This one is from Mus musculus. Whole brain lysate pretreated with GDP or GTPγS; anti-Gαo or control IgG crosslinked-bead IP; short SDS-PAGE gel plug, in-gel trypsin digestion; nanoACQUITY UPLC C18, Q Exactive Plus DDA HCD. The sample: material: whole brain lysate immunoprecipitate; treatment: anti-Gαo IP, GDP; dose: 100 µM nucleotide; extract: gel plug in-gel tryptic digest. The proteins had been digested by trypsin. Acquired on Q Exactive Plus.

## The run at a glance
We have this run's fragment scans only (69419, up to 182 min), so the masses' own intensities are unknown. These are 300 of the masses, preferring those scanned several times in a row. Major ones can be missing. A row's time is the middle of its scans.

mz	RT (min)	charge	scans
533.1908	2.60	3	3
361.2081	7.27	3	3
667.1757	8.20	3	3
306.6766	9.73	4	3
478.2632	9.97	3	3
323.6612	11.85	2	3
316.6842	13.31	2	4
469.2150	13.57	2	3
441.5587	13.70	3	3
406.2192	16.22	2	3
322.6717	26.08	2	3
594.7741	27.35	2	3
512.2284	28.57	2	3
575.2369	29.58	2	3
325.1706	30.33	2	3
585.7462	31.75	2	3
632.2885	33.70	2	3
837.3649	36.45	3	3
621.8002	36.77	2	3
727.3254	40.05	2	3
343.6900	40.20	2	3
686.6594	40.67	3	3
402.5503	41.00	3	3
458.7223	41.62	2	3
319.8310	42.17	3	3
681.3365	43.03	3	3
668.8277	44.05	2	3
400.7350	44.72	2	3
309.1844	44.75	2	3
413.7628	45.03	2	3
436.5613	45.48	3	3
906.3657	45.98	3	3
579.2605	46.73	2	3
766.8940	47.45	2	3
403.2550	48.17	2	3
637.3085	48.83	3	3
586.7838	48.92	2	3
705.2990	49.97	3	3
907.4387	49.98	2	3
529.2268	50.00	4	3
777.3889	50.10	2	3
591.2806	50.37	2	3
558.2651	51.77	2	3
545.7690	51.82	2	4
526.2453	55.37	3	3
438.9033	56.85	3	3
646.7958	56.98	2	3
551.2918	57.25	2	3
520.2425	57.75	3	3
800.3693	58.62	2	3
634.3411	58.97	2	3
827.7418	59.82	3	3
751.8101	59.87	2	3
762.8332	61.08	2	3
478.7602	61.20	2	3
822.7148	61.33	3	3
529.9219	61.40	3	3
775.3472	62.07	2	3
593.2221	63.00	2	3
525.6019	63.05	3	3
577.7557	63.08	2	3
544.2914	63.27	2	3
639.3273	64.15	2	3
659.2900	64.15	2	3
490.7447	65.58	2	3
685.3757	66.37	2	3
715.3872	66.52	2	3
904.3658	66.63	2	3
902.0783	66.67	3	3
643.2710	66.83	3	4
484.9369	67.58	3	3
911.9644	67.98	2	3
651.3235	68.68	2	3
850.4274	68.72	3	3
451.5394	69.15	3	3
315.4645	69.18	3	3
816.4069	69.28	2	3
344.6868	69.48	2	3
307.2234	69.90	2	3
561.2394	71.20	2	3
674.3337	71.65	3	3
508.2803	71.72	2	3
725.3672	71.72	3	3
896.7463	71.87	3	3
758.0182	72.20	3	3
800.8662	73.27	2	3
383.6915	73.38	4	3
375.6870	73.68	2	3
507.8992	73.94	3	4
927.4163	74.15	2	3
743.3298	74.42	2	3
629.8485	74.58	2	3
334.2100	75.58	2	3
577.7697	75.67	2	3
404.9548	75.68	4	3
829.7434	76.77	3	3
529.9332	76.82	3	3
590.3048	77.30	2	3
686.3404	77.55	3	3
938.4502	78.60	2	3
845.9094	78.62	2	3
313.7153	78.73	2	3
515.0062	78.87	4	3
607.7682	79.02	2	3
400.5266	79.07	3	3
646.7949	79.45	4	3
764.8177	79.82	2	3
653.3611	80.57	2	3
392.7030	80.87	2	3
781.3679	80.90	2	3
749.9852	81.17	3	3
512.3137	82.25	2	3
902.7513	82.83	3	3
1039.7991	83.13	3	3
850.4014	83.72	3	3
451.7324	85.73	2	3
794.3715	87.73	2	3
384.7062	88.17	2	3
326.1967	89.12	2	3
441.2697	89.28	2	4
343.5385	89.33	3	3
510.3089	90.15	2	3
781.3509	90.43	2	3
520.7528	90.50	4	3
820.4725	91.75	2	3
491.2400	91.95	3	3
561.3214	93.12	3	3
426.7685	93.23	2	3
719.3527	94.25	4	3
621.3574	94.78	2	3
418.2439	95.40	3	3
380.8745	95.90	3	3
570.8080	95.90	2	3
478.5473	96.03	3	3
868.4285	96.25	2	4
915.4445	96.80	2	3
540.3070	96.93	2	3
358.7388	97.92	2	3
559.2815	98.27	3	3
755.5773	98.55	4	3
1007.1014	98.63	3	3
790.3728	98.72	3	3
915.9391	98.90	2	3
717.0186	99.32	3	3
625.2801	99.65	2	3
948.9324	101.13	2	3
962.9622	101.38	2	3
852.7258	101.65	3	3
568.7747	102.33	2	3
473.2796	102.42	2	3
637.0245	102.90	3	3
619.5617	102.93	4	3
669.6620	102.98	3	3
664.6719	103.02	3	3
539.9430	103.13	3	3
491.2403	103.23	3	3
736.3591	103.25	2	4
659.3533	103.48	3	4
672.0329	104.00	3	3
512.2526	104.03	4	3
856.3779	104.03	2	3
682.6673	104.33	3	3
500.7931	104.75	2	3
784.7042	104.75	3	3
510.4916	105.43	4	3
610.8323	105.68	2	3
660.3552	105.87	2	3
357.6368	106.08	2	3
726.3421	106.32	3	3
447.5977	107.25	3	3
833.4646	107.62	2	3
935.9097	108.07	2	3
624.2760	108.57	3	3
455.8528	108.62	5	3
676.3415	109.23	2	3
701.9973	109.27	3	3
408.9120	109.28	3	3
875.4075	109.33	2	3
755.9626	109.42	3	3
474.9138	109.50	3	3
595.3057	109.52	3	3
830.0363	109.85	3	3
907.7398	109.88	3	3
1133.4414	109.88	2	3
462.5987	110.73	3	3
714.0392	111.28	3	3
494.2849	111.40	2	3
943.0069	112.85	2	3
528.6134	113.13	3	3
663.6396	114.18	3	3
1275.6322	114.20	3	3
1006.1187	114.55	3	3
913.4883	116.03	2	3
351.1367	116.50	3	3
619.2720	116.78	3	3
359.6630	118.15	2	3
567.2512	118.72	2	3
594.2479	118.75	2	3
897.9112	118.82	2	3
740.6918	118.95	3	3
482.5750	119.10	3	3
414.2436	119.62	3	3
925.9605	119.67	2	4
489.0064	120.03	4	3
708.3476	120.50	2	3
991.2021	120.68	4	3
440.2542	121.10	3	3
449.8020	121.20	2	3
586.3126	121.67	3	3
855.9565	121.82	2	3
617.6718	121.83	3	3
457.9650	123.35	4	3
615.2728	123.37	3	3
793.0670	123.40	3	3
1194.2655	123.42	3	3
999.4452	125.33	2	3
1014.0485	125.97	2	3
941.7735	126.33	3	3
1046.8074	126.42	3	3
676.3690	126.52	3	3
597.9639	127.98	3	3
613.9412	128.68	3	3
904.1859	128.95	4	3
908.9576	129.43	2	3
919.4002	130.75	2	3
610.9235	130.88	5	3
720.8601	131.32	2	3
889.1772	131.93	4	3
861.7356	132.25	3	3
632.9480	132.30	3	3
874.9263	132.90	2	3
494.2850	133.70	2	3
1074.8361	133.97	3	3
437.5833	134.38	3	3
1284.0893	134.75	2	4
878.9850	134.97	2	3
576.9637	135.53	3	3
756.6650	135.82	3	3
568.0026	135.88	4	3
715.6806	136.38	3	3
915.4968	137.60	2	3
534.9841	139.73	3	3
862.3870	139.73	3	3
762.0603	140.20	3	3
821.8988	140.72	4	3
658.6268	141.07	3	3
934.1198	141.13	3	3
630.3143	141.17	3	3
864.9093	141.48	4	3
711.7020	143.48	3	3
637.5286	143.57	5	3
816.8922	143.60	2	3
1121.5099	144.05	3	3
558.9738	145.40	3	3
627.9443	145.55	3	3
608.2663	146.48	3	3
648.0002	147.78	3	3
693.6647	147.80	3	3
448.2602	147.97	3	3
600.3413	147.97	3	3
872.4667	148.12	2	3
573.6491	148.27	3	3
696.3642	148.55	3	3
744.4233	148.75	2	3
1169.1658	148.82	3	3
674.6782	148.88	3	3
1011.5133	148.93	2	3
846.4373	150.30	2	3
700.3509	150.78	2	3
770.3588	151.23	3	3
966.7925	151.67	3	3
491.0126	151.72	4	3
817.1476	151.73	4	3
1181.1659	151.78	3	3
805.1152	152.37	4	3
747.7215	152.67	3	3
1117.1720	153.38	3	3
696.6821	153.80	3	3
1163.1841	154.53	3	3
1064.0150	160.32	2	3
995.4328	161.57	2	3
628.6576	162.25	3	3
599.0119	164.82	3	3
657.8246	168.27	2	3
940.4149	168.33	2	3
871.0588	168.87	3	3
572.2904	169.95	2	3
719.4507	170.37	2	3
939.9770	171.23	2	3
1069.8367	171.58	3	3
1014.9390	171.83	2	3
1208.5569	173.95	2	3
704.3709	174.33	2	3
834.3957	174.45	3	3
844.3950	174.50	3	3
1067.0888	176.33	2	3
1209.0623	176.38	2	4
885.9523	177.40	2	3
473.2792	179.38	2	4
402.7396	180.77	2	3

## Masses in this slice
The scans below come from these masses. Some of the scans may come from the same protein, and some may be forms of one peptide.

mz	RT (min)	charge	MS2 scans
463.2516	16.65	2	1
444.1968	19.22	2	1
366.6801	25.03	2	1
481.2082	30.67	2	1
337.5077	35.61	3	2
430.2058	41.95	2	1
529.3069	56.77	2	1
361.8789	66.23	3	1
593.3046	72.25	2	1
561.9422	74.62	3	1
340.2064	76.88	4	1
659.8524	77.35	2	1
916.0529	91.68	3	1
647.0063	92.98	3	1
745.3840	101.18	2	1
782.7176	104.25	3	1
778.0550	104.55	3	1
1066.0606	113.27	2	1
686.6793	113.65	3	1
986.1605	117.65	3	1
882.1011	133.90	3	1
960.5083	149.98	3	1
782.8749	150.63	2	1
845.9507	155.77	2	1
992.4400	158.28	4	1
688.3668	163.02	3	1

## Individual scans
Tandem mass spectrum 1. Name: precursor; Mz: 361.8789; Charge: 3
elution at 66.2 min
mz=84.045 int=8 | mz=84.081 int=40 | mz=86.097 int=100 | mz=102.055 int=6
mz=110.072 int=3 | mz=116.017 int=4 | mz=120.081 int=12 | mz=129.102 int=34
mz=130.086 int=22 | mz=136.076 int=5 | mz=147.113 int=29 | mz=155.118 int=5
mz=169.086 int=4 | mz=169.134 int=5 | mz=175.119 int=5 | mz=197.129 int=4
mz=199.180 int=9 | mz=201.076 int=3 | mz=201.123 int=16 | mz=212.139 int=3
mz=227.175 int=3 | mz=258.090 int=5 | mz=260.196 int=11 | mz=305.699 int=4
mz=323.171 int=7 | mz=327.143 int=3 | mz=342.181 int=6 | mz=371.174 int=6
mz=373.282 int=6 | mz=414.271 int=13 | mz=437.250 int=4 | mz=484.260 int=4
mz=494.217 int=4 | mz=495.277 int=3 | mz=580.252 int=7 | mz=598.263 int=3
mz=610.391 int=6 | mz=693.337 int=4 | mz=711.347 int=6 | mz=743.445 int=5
Proposed peptides:
* (+26.02)-EGKPC(+57.02)IIIK (confidence 80%)
Interpreted peaks: immonium E-18 = 84.045; immonium K-17 = 84.081; immonium L/I = 86.097; immonium E = 102.055; y1-18 = 129.102; y1-17 = 130.086; y1 = 147.113; int. II-28 = 199.180; int. II = 227.175; int. PC(+57.02) = 258.090; y2 = 260.196; b3-18 = 323.171; int. PC(+57.02)I = 371.174; y3 = 373.282; int. PC(+57.02)II = 484.260; b5-18 = 580.252; b5 = 598.263; b6-18 = 693.337; b6 = 711.347; y6 = 743.445

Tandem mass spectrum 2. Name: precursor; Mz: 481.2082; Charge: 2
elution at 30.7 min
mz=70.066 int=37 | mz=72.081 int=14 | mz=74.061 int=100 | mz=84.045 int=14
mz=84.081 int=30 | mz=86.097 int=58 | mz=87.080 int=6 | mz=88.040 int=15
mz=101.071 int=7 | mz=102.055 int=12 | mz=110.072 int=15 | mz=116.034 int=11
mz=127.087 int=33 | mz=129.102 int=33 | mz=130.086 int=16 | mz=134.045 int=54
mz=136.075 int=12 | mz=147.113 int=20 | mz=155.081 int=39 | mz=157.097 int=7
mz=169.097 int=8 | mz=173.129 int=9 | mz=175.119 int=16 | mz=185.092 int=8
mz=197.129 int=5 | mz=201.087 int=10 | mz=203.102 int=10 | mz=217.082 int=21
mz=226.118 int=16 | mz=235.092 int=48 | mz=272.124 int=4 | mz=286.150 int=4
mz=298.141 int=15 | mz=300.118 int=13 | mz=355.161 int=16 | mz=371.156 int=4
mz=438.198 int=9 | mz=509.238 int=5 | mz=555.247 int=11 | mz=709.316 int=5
Proposed peptides:
* GPAEAEATTD (confidence 99%)
Interpreted peaks: immonium P = 70.066; immonium T = 74.061; immonium E-18 = 84.045; immonium D = 88.040; immonium E = 102.055; y1-18 = 116.034; a2 = 127.087; y1 = 134.045; b2 = 155.081; y2-18 = 217.082; b3 = 226.118; y2 = 235.092; int. AEA = 272.124; int. PAE = 298.141; b4 = 355.161; b8-18 = 709.316

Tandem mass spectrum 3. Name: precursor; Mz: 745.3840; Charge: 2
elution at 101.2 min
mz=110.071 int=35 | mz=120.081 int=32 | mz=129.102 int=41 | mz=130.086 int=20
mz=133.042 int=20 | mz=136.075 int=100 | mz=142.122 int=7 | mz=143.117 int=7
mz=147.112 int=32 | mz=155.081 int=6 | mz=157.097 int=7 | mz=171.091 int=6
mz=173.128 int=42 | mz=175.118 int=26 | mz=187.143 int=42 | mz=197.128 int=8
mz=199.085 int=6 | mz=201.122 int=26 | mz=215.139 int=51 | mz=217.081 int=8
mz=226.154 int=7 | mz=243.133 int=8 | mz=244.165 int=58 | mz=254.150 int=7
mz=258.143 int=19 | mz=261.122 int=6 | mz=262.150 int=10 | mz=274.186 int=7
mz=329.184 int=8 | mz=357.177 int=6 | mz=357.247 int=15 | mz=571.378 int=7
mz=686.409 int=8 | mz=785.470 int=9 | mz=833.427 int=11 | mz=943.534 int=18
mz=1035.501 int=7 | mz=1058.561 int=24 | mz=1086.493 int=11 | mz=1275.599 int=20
Proposed peptides:
* ITGC(+57.02)DSAVDLTLPK (confidence 99%)
Interpreted peaks: y1-18 = 129.102; y1-17 = 130.086; immonium C(cam) = 133.042; y1 = 147.112; a2 = 187.143; b2-18 = 197.128; b2 = 215.139; y2-18 = 226.154; y2 = 244.165; b3-18 = 254.150; int. SAV = 258.143; y3 = 357.247; y5 = 571.378; y6 = 686.409; y7 = 785.470; y9 = 943.534; y10 = 1058.561; y12 = 1275.599

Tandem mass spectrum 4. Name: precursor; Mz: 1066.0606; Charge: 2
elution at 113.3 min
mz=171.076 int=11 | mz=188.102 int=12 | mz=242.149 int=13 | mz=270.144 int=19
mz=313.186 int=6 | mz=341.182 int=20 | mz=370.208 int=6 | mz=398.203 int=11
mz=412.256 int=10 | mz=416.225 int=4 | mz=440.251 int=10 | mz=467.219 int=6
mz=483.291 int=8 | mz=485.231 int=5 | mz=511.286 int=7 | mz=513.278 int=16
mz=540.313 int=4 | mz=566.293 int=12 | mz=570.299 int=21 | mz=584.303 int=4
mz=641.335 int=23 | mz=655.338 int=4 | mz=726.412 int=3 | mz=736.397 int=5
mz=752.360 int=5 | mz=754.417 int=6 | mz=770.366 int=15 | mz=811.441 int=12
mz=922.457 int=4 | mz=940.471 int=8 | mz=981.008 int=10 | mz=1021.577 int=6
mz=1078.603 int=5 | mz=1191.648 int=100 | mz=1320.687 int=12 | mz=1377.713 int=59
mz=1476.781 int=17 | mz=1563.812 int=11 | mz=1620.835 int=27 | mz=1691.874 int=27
Proposed peptides: no reliable match

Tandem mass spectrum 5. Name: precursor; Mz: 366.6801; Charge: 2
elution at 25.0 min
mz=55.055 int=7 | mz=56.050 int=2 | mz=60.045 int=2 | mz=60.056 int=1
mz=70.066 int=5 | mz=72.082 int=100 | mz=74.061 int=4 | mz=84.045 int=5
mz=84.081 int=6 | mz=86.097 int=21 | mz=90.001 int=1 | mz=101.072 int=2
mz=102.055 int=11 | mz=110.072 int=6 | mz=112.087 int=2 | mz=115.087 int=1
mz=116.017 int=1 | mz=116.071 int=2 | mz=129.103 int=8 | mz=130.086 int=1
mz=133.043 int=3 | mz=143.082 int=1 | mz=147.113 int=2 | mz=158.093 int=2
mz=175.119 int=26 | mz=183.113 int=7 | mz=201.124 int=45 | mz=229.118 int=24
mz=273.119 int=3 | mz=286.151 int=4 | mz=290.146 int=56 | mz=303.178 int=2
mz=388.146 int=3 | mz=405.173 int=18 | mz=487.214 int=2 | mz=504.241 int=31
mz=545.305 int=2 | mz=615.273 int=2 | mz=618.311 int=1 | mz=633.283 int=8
Proposed peptides:
* VENGGEK (confidence 95%)
Interpreted peaks: immonium V = 72.082; immonium E-18 = 84.045; immonium K-17 = 84.081; immonium E = 102.055; y1-18 = 129.103; y1-17 = 130.086; y1 = 147.113; a2 = 201.124; b2 = 229.118; y5-17 = 487.214; y5 = 504.241; y6-18 = 615.273; y6 = 633.283

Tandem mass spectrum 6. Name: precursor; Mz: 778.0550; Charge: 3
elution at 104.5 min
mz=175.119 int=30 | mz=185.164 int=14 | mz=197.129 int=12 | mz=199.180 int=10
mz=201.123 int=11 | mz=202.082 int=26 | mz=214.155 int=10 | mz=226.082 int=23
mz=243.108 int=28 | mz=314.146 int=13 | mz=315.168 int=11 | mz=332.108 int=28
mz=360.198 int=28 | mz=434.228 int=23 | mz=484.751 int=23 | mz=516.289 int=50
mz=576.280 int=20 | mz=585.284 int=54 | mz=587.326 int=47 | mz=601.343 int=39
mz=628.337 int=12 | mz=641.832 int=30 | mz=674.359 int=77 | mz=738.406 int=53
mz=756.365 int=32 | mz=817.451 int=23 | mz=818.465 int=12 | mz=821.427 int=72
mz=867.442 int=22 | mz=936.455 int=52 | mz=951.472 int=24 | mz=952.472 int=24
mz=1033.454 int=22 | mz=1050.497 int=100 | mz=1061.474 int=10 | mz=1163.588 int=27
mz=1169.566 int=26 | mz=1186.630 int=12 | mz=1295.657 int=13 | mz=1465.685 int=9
Proposed peptides:
* (+26.02)-RLTGFHETSNINDFSAGVANR (confidence 85%)
Interpreted peaks: y1 = 175.119; int. SN = 202.082; int. SNI = 315.168; y3 = 360.198; b7^2+ = 434.228; b8^2+ = 484.751; y5 = 516.289; b10-18^2+ = 576.280; b10^2+ = 585.284; y6 = 587.326; b5 = 601.343; b11^2+ = 641.832; y7 = 674.359; b6 = 738.406; b13^2+ = 756.365; y8 = 821.427; b7 = 867.442; y9 = 936.455; b8-17 = 951.472; b8-17 isotope = 952.472; y10 = 1050.497; y11 = 1163.588; b10 = 1169.566; y14 = 1465.685

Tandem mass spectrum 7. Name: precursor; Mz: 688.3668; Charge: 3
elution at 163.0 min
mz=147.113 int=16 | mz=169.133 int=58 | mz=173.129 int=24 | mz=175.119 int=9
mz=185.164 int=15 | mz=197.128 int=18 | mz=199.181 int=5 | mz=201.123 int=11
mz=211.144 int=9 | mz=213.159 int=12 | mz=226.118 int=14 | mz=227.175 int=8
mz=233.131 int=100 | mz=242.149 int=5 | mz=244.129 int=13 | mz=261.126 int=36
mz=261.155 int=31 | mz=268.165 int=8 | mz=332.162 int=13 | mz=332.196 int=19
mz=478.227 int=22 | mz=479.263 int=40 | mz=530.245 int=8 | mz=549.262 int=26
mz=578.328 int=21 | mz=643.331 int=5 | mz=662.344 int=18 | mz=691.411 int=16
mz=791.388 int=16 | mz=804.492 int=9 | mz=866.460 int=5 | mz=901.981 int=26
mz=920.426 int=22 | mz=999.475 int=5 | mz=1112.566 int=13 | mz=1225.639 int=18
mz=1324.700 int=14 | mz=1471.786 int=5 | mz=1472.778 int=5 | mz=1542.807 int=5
Proposed peptides:
* M(+15.99)LAEDELRDAVLLVFANK (confidence 99%)
Interpreted peaks: y1 = 147.113; int. VL-28 = 185.164; b2-64 = 197.128; int. LL-28 = 199.181; int. VL = 213.159; int. LL = 227.175; a2 = 233.131; y2-17 = 244.129; b2 = 261.126; y2 = 261.155; b3-64 = 268.165; b3 = 332.162; y3 = 332.196; y4 = 479.263; y5 = 578.328; y6 = 691.411; y7 = 804.492; b15^2+ = 866.460; b16^2+ = 901.981

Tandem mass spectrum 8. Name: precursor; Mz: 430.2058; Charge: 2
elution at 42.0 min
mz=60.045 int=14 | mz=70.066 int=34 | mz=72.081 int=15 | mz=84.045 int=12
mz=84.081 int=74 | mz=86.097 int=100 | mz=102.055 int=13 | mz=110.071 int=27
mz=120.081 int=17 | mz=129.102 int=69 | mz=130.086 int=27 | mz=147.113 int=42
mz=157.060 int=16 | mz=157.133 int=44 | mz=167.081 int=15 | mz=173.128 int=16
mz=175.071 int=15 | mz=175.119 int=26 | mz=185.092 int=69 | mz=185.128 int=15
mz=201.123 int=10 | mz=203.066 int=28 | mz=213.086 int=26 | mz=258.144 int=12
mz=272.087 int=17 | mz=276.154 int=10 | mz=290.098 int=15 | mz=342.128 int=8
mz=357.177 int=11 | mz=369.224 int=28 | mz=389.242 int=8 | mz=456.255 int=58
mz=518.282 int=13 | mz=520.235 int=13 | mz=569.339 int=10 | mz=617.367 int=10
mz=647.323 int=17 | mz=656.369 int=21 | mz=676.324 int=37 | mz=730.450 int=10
Proposed peptides: no confident match

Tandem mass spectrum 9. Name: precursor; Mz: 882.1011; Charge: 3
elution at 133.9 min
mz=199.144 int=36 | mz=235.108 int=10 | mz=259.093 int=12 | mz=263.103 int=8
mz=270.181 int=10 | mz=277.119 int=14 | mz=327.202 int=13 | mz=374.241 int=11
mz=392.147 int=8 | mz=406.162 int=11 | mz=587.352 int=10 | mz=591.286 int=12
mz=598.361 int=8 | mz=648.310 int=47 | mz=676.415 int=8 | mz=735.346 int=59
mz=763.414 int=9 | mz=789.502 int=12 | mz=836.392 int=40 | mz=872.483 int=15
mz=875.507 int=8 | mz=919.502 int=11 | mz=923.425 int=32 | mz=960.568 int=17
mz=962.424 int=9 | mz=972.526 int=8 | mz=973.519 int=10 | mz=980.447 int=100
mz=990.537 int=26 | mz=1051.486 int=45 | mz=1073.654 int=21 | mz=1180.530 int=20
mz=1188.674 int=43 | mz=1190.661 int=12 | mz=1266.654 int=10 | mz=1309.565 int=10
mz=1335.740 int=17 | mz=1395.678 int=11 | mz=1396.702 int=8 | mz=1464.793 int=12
Proposed peptides:
* VVAGVLHLGNIDFEEAGSTSGGC(+57.02)NLK (confidence 90%)
Interpreted peaks: b2 = 199.144; int. DF-28 = 235.108; int. EE = 259.093; int. DF = 263.103; b3 = 270.181; int. FE = 277.119; b4 = 327.202; y3 = 374.241; int. DFE = 392.147; int. FEE = 406.162; y5 = 591.286; y6 = 648.310; b7 = 676.415; y7 = 735.346; b8 = 789.502; y8 = 836.392; y9 = 923.425; b10 = 960.568; y10-18 = 962.424; y10 = 980.447; y11 = 1051.486; b11 = 1073.654; y12 = 1180.530; b12 = 1188.674; y13 = 1309.565; b13 = 1335.740; b14 = 1464.793

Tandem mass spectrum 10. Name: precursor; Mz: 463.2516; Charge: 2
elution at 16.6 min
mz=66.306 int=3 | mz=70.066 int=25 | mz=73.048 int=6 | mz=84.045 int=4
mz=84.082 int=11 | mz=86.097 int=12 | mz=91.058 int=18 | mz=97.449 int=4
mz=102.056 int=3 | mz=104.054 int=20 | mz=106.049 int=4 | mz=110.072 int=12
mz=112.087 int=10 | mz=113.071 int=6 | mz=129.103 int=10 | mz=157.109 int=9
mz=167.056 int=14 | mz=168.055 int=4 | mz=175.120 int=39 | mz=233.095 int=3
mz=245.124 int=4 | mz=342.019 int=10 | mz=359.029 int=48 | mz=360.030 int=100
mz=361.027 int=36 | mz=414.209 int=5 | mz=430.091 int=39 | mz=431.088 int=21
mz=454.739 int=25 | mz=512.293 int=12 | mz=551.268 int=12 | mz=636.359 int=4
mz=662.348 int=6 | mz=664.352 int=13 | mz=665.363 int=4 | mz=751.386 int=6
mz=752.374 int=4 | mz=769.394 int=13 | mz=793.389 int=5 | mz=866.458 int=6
Proposed peptides:
* RQEHLSR (confidence 99%)
Interpreted peaks: immonium E-18 = 84.045; immonium L/I = 86.097; immonium E = 102.056; immonium H = 110.072; immonium R-17 = 112.087; y1-18 = 157.109; y1 = 175.120; y2-17 = 245.124; b3 = 414.209; precursor-17^2+ = 454.739; y4 = 512.293; b4 = 551.268; a5 = 636.359; b5 = 664.352; b6 = 751.386; y6-17 = 752.374; y6 = 769.394

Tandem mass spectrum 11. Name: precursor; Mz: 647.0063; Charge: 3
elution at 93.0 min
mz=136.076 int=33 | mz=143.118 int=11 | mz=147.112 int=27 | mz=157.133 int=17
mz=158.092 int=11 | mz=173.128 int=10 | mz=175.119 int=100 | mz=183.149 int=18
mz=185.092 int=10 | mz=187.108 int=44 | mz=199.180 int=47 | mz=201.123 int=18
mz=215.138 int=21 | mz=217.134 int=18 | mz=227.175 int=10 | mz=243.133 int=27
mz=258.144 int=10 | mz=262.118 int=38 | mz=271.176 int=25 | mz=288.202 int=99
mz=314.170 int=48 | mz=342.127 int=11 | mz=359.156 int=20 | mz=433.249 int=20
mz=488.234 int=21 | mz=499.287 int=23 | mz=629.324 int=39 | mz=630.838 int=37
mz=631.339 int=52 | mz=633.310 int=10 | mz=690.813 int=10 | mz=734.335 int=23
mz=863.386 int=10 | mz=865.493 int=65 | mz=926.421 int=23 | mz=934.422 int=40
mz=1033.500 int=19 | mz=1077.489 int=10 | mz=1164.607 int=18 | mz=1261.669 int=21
Proposed peptides: no reliable match

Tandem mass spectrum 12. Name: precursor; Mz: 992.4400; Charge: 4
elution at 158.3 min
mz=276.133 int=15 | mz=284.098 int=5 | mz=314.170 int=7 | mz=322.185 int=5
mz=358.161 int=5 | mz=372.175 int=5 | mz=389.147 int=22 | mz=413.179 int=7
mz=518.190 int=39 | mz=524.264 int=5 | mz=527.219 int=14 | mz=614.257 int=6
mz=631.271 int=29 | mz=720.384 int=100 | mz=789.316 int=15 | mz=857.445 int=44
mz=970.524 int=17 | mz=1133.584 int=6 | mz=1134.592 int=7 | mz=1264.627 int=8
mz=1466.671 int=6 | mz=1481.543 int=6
Proposed peptides:
* C(+57.02)VEELPEWNFDGSSTFQSEGSNSDMYLHPVAMFR (confidence 70%)
* C(+57.02)VEELPEWNFDGSSTFQSEGSNSNMYLHPVAMFR isolated at M+1 (confidence 15%)
The evidence is split between these peptides.
Interpreted peaks, assuming the first: int. FQ = 276.133; y2 = 322.185; int. VEE = 358.161; int. EEL = 372.175; b3 = 389.147; int. PEW = 413.179; b4 = 518.190; y4 = 524.264; int. PEWN = 527.219; b5 = 631.271; y6 = 720.384; int. PEWNFD = 789.316; y7 = 857.445; y8 = 970.524; y9 = 1133.584; y9 isotope = 1134.592; y10 = 1264.627; y12 = 1466.671

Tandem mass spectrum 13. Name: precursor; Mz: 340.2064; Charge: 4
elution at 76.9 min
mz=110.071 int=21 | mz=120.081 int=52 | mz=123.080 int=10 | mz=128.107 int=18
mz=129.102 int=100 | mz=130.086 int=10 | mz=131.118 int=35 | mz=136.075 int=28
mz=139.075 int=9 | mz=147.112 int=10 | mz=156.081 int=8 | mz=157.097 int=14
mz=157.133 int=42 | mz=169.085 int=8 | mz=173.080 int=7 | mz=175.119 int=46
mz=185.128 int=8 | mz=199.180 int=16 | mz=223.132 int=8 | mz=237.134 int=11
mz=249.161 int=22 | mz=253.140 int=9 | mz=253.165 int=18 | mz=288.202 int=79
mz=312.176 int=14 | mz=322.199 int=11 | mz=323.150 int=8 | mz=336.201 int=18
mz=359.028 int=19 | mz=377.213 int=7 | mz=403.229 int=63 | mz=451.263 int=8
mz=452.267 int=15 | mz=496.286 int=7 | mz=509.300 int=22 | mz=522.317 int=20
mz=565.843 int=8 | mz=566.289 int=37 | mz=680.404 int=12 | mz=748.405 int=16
Proposed peptides:
* GVALLRPEPLHR (confidence 99%)
Interpreted peaks: immonium H = 110.071; a2 = 129.102; b2 = 157.097; y1 = 175.119; y2 = 312.176; int. LRPE = 496.286; y8^2+ = 509.300; y4 = 522.317; y9^2+ = 565.843; y6 = 748.405

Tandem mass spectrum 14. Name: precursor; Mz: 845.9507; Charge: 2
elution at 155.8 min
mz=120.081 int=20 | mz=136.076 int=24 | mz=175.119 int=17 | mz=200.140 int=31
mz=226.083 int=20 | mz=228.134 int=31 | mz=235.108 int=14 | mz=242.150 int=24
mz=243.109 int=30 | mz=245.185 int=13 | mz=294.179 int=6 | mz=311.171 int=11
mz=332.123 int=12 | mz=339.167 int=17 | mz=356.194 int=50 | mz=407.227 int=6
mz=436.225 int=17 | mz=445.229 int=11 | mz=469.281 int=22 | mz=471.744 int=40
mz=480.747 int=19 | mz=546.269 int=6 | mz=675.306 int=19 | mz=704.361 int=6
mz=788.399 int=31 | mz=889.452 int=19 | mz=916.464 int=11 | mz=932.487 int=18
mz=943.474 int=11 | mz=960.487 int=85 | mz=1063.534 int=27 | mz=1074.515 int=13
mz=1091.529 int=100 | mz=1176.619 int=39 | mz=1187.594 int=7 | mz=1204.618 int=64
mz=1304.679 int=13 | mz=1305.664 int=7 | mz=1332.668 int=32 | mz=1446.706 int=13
Proposed peptides:
* QARPTYATAMLQNLL (confidence 99%)
Interpreted peaks: immonium Y = 136.076; int. NL-28 = 200.140; int. NL = 228.134; int. YA = 235.108; int. LQ = 242.150; int. QN = 243.109; y2 = 245.185; int. LQN = 356.194; b4-17 = 436.225; b8^2+ = 445.229; b9-18^2+ = 471.744; b9^2+ = 480.747; b10^2+ = 546.269; b7 = 788.399; b8 = 889.452; a9 = 932.487; b9 = 960.487; a10 = 1063.534; b10 = 1091.529; a11 = 1176.619; b11-17 = 1187.594; b11 = 1204.618; a12 = 1304.679; b12 = 1332.668; b13 = 1446.706

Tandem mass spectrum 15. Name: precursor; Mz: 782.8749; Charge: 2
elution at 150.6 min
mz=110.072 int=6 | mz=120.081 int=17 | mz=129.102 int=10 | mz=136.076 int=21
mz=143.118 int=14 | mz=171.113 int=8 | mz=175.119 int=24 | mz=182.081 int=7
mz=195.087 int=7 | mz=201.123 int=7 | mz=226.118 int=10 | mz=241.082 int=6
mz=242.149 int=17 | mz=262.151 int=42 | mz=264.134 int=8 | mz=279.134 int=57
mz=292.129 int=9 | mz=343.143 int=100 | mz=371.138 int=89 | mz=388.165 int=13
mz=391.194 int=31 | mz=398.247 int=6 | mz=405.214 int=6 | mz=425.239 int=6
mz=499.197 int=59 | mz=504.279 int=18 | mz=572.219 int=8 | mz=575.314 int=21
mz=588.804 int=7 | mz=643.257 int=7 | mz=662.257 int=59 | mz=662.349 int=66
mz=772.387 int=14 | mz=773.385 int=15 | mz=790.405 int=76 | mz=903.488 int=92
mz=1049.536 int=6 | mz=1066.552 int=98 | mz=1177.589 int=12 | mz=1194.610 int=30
Proposed peptides:
* C(+39.99)GGIQYLQSAIESR (confidence 70%)
Interpreted peaks: immonium Y = 136.076; int. GI-28 = 143.118; int. GI = 171.113; y1 = 175.119; int. IQ = 242.149; y2 = 262.151; int. QY-28 = 264.134; int. QY = 292.129; a4 = 343.143; b4 = 371.138; y3 = 391.194; int. IQY = 405.214; b5 = 499.197; y4 = 504.279; y5 = 575.314; y10-18^2+ = 588.804; b6 = 662.257; y6 = 662.349; y7-18 = 772.387; y7-17 = 773.385; y7 = 790.405; y8 = 903.488; y9 = 1066.552; y10-17 = 1177.589; y10 = 1194.610

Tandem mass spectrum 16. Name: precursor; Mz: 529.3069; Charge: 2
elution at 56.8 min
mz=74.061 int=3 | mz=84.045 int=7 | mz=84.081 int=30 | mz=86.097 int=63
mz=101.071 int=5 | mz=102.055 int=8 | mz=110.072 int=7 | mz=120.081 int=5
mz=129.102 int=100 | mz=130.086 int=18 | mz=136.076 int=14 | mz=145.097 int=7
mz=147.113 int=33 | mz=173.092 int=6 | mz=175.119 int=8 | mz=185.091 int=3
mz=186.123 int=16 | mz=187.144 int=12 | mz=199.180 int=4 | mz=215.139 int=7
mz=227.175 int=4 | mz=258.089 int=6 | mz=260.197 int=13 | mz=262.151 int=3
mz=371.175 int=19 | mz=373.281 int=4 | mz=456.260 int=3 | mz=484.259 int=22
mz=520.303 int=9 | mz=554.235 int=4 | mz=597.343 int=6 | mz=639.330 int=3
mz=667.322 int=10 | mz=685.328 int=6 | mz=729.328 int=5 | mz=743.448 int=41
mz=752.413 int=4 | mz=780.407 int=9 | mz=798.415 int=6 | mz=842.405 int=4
Proposed peptides:
* EGKPC(+57.02)IIIK (confidence 99%)
Interpreted peaks: immonium E-18 = 84.045; immonium K-17 = 84.081; immonium L/I = 86.097; a1 = 102.055; y1-18 = 129.102; y1-17 = 130.086; y1 = 147.113; int. GK = 186.123; int. II-28 = 199.180; int. II = 227.175; int. PC(+57.02) = 258.089; y2 = 260.197; int. PC(+57.02)I = 371.175; y3 = 373.281; int. PC(+57.02)II = 484.259; precursor-18^2+ = 520.303; b5-18 = 554.235; int. PC(+57.02)III = 597.343; b6-18 = 667.322; b6 = 685.328; y6 = 743.448; b7-18 = 780.407; b7 = 798.415

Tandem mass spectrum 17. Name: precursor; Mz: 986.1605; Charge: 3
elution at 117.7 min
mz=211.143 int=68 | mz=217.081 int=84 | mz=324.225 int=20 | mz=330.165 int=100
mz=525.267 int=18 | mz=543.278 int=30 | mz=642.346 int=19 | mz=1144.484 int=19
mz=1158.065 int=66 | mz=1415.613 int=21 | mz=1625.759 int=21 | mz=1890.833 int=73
Proposed peptides:
* TDIVGGVPIITPTQKEEVNEC(+57.02)GESLDR (confidence 60%)
Interpreted peaks: int. PI = 211.143; b2 = 217.081; int. PII = 324.225; b3 = 330.165; b6-18 = 525.267; b6 = 543.278; b7 = 642.346; y20^2+ = 1158.065; y16 = 1890.833

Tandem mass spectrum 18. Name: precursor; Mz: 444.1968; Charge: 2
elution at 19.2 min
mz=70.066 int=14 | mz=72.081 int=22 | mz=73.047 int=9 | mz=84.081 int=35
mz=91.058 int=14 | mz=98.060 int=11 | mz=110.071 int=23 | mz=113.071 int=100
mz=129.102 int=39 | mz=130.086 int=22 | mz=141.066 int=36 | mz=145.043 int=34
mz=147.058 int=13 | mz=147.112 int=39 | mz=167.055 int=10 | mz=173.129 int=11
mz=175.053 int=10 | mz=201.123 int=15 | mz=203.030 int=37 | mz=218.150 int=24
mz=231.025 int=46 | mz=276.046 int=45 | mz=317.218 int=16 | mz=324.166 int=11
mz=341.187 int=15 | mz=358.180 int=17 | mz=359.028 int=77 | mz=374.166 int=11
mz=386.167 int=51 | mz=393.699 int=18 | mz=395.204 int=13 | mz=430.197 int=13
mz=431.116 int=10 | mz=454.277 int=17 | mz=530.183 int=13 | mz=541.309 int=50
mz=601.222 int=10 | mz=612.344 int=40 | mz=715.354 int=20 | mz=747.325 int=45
Proposed peptides: unassigned

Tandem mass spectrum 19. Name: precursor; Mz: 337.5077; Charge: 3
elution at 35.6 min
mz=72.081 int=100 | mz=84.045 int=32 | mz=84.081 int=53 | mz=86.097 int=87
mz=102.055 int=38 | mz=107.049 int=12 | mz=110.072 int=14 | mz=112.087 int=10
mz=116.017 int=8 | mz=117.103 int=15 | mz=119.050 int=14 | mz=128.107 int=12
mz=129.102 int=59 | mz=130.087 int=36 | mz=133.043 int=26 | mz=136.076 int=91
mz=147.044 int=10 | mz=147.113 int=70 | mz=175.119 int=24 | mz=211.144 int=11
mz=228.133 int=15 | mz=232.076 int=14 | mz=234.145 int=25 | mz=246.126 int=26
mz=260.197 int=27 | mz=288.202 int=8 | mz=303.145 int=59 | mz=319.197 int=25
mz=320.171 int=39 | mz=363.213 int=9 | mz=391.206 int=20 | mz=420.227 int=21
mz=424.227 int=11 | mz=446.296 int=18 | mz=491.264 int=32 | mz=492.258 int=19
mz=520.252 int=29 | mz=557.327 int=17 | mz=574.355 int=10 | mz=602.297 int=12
Proposed peptides:
* YRAEAC(+57.02)IK (confidence 99%)
Interpreted peaks: immonium E-18 = 84.045; immonium K-17 = 84.081; immonium L/I = 86.097; immonium E = 102.055; immonium R-17 = 112.087; y1-18 = 129.102; y1-17 = 130.087; immonium C(cam) = 133.043; immonium Y = 136.076; y1 = 147.113; int. AC(+57.02) = 232.076; y2 = 260.197; b2-17 = 303.145; b2 = 320.171; a3 = 363.213; b3 = 391.206; y3 = 420.227; y7^2+ = 424.227; y4 = 491.264; a4 = 492.258; b4 = 520.252; y5-18 = 602.297

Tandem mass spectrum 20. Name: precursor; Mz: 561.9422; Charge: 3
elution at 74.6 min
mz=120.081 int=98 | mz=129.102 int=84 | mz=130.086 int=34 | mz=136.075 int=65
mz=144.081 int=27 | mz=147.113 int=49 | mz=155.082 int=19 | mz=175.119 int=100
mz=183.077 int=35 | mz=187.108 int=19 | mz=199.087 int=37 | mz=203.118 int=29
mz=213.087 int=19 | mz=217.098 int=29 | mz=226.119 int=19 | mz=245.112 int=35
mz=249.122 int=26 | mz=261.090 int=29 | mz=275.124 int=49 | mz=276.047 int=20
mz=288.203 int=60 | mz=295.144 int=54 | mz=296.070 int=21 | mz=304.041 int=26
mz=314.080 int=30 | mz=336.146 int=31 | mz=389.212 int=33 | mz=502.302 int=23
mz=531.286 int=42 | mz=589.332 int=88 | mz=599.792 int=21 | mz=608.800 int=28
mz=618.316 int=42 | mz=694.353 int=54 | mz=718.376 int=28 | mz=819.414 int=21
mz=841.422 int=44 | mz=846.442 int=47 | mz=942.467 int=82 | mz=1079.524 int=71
Proposed peptides: not identified

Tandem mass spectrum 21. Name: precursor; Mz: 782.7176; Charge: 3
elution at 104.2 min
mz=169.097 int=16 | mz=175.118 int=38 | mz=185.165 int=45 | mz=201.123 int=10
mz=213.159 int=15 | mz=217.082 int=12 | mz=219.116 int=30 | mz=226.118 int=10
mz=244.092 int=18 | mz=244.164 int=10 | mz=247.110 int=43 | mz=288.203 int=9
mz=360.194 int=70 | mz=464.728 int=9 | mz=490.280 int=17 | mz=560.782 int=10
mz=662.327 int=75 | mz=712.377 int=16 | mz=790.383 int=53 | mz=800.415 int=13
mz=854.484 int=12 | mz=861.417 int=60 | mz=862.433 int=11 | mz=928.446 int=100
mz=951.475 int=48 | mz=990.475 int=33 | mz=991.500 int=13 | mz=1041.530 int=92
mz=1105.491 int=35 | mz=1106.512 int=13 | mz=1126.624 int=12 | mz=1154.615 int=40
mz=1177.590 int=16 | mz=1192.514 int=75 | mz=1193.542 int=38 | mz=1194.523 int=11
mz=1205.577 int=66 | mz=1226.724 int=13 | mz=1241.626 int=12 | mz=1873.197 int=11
Proposed peptides:
* RIAQNESELISDEAQGDMALR (confidence 99%)
Interpreted peaks: y1 = 175.118; int. IS = 201.123; int. ES = 217.082; int. NE = 244.092; y2 = 288.203; b8^2+ = 464.728; y4 = 490.280; y6 = 662.327; b6 = 712.377; y7 = 790.383; y8 = 861.417; b8 = 928.446; y9 = 990.475; b9 = 1041.530; y10 = 1105.491; a10 = 1126.624; b10 = 1154.615; y11 = 1192.514

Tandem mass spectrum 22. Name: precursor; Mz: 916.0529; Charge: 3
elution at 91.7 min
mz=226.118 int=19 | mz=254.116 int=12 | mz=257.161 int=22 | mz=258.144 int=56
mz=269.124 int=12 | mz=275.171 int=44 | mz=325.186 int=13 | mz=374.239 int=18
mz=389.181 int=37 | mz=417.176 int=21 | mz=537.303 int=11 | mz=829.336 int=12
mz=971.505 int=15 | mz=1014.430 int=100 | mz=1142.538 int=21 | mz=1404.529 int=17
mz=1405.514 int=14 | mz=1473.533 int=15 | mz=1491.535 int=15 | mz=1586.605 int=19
Proposed peptides:
* (+42.01)-ASPSC(+57.02)FHSEDEDSLKGC(+57.02)EMYVQK (confidence 90%)
Interpreted peaks: y2-18 = 257.161; y2-17 = 258.144; y2 = 275.171; y3 = 374.239; y4 = 537.303; b7 = 829.336; y8 = 1014.430; y9 = 1142.538; b12 = 1404.529; b13-18 = 1473.533; b13 = 1491.535; b14-18 = 1586.605

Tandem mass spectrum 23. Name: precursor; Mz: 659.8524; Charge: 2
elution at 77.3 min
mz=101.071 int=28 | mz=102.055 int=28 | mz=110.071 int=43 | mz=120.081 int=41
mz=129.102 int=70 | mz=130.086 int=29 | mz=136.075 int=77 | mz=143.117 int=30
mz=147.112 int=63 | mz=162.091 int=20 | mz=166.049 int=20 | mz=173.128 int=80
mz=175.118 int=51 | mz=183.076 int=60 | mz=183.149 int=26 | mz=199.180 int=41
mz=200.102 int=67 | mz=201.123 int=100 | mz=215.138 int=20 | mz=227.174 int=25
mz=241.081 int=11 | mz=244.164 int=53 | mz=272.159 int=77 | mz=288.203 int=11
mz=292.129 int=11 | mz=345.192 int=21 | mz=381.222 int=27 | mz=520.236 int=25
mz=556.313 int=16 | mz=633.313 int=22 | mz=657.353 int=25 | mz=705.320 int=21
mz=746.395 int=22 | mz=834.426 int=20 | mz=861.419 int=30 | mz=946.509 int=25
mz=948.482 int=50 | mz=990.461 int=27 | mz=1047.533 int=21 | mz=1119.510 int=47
Proposed peptides:
* SLAVYQADQVPK (confidence 99%)
Interpreted peaks: immonium Q = 101.071; y1-18 = 129.102; y1-17 = 130.086; immonium Y = 136.075; y1 = 147.112; a2 = 173.128; b2 = 201.123; y2 = 244.164; b3 = 272.159; y6 = 657.353; y8 = 948.482; y9 = 1047.533

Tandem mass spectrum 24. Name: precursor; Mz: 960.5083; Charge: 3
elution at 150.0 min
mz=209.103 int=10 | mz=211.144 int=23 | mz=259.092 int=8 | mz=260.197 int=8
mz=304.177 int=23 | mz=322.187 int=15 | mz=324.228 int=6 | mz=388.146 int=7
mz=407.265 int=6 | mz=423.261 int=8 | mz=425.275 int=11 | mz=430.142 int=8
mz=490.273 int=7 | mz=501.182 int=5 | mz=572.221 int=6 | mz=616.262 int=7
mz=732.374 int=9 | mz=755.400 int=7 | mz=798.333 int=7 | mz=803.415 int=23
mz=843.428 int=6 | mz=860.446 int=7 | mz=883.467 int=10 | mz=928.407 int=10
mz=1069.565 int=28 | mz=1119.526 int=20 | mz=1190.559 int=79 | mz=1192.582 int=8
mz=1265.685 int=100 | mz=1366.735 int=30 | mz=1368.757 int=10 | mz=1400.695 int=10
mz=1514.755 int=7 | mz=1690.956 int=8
Proposed peptides:
* HALPAGGGAAGSGDAPLLTPVSVQNFAYLK (confidence 99%)
Interpreted peaks: b2 = 209.103; int. LP = 211.144; y2 = 260.197; b3-18 = 304.177; b3 = 322.187; int. PLL = 324.228; y3 = 423.261; int. PLLT = 425.275; b5 = 490.273; b9 = 732.374; y6 = 755.400; b10 = 803.415; b11 = 860.446; y7 = 883.467; y9 = 1069.565; b14 = 1119.526; b15 = 1190.559; y11 = 1265.685; y12 = 1366.735; b17 = 1400.695

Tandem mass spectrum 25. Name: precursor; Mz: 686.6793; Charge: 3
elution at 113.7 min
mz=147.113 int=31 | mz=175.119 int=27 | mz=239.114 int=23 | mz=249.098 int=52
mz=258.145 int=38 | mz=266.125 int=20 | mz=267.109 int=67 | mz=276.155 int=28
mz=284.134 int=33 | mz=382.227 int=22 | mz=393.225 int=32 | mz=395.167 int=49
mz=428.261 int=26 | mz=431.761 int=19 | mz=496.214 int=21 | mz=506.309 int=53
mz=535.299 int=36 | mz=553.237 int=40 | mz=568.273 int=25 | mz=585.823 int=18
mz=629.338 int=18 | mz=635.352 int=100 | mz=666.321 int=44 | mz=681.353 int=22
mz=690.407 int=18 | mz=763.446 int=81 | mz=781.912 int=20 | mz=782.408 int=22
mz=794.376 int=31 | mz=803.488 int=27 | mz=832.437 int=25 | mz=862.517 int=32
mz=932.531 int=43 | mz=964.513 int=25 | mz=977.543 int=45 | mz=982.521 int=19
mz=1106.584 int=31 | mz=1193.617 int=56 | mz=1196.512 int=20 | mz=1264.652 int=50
Proposed peptides:
* (+42.01)-SHQTGIQASEDVKEIFAR (confidence 99%)
Interpreted peaks: y1 = 175.119; a2 = 239.114; b2-18 = 249.098; int. KE = 258.145; int. HQ = 266.125; b2 = 267.109; y6^2+ = 382.227; y3 = 393.225; b3 = 395.167; y7^2+ = 431.761; b4 = 496.214; y4 = 506.309; b5 = 553.237; y5 = 635.352; b6 = 666.321; y6 = 763.446; y14^2+ = 781.912; y14^2+ isotope = 782.408; b7 = 794.376; y15^2+ = 832.437; y7 = 862.517; y8 = 977.543; y9 = 1106.584; y10 = 1193.617; b11 = 1196.512; y11 = 1264.652

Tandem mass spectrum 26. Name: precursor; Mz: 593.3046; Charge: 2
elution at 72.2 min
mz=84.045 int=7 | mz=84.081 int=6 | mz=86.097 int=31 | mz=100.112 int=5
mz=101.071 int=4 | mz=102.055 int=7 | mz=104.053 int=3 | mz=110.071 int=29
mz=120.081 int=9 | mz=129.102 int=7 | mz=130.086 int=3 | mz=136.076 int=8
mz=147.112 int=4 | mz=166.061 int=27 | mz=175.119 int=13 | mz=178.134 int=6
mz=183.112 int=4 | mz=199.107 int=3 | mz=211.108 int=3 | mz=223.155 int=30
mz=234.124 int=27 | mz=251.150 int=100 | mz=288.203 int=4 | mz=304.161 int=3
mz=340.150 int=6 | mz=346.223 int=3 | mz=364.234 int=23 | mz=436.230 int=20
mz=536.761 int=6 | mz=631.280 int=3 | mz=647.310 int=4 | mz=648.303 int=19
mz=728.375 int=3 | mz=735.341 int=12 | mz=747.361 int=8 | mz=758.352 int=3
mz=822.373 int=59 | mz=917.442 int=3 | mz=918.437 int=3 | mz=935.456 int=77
Proposed peptides:
* LHLSSPDNFR (confidence 99%)
Interpreted peaks: immonium L/I = 86.097; immonium H = 110.071; immonium F = 120.081; y1 = 175.119; a2 = 223.155; b2 = 251.150; b3-18 = 346.223; b3 = 364.234; y3 = 436.230; y9^2+ = 536.761; y5-17 = 631.280; y5 = 648.303; y6 = 735.341; y7 = 822.373; y8-18 = 917.442; y8-17 = 918.437; y8 = 935.456

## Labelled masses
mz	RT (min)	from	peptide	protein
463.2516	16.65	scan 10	RQEHLSR	Prickle2
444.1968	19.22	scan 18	unassigned	-
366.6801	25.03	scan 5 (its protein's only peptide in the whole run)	VENGGEK	Mast4 (rests on one peptide)
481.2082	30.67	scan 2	GPAEAEATTD	Twf1
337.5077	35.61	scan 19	YRAEAC(+57.02)IK	Myo6
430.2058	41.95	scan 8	unassigned	-
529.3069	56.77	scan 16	EGKPC(+57.02)IIIK	Atp1b1
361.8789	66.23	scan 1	(+26.02)-EGKPC(+57.02)IIIK (uncertain)	Atp1b1, if the peptide is right
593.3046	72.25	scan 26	LHLSSPDNFR	Myo6
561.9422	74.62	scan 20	unassigned	-
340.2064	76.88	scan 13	GVALLRPEPLHR	Abhd16a
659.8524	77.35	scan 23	SLAVYQADQVPK	Epg5
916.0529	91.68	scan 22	(+42.01)-ASPSC(+57.02)FHSEDEDSLKGC(+57.02)EMYVQK	Prkar1b
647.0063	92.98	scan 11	unassigned	-
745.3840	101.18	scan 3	ITGC(+57.02)DSAVDLTLPK	Scfd2
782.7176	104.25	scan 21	RIAQNESELISDEAQGDMALR	Myo6
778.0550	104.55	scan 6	(+26.02)-RLTGFHETSNINDFSAGVANR	Glul
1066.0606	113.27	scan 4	unassigned	-
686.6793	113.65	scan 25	(+42.01)-SHQTGIQASEDVKEIFAR	Twf1
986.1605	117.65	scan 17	TDIVGGVPIITPTQKEEVNEC(+57.02)GESLDR (uncertain)	Plekha1, if the peptide is right
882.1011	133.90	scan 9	VVAGVLHLGNIDFEEAGSTSGGC(+57.02)NLK	Myo6
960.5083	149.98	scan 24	HALPAGGGAAGSGDAPLLTPVSVQNFAYLK	Tcp11l1
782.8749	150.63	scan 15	C(+39.99)GGIQYLQSAIESR (uncertain)	Myo6, if the peptide is right
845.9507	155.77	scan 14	QARPTYATAMLQNLL	Myo6
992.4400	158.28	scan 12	C(+57.02)VEELPEWNFDGSSTFQSEGSNSDMYLHPVAMFR (uncertain)	Glul, if the peptide is right
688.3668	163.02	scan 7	M(+15.99)LAEDELRDAVLLVFANK	Arf1 (or a close relative)

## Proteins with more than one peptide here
- Scans 2 and 25: 2 peptides of Twinfilin-1 (Twf1, Q91YR1). These scans cover residues 2-19 and 341-350 of its 350 residues.
- Scans 9, 14, 19, 21 and 26: 5 peptides of Unconventional myosin-VI (Myo6, Q64331). These scans cover residues 263-272, 340-365, 812-819, 1015-1035 and 1247-1261 of its 1262 residues. Scan 15 may belong here too.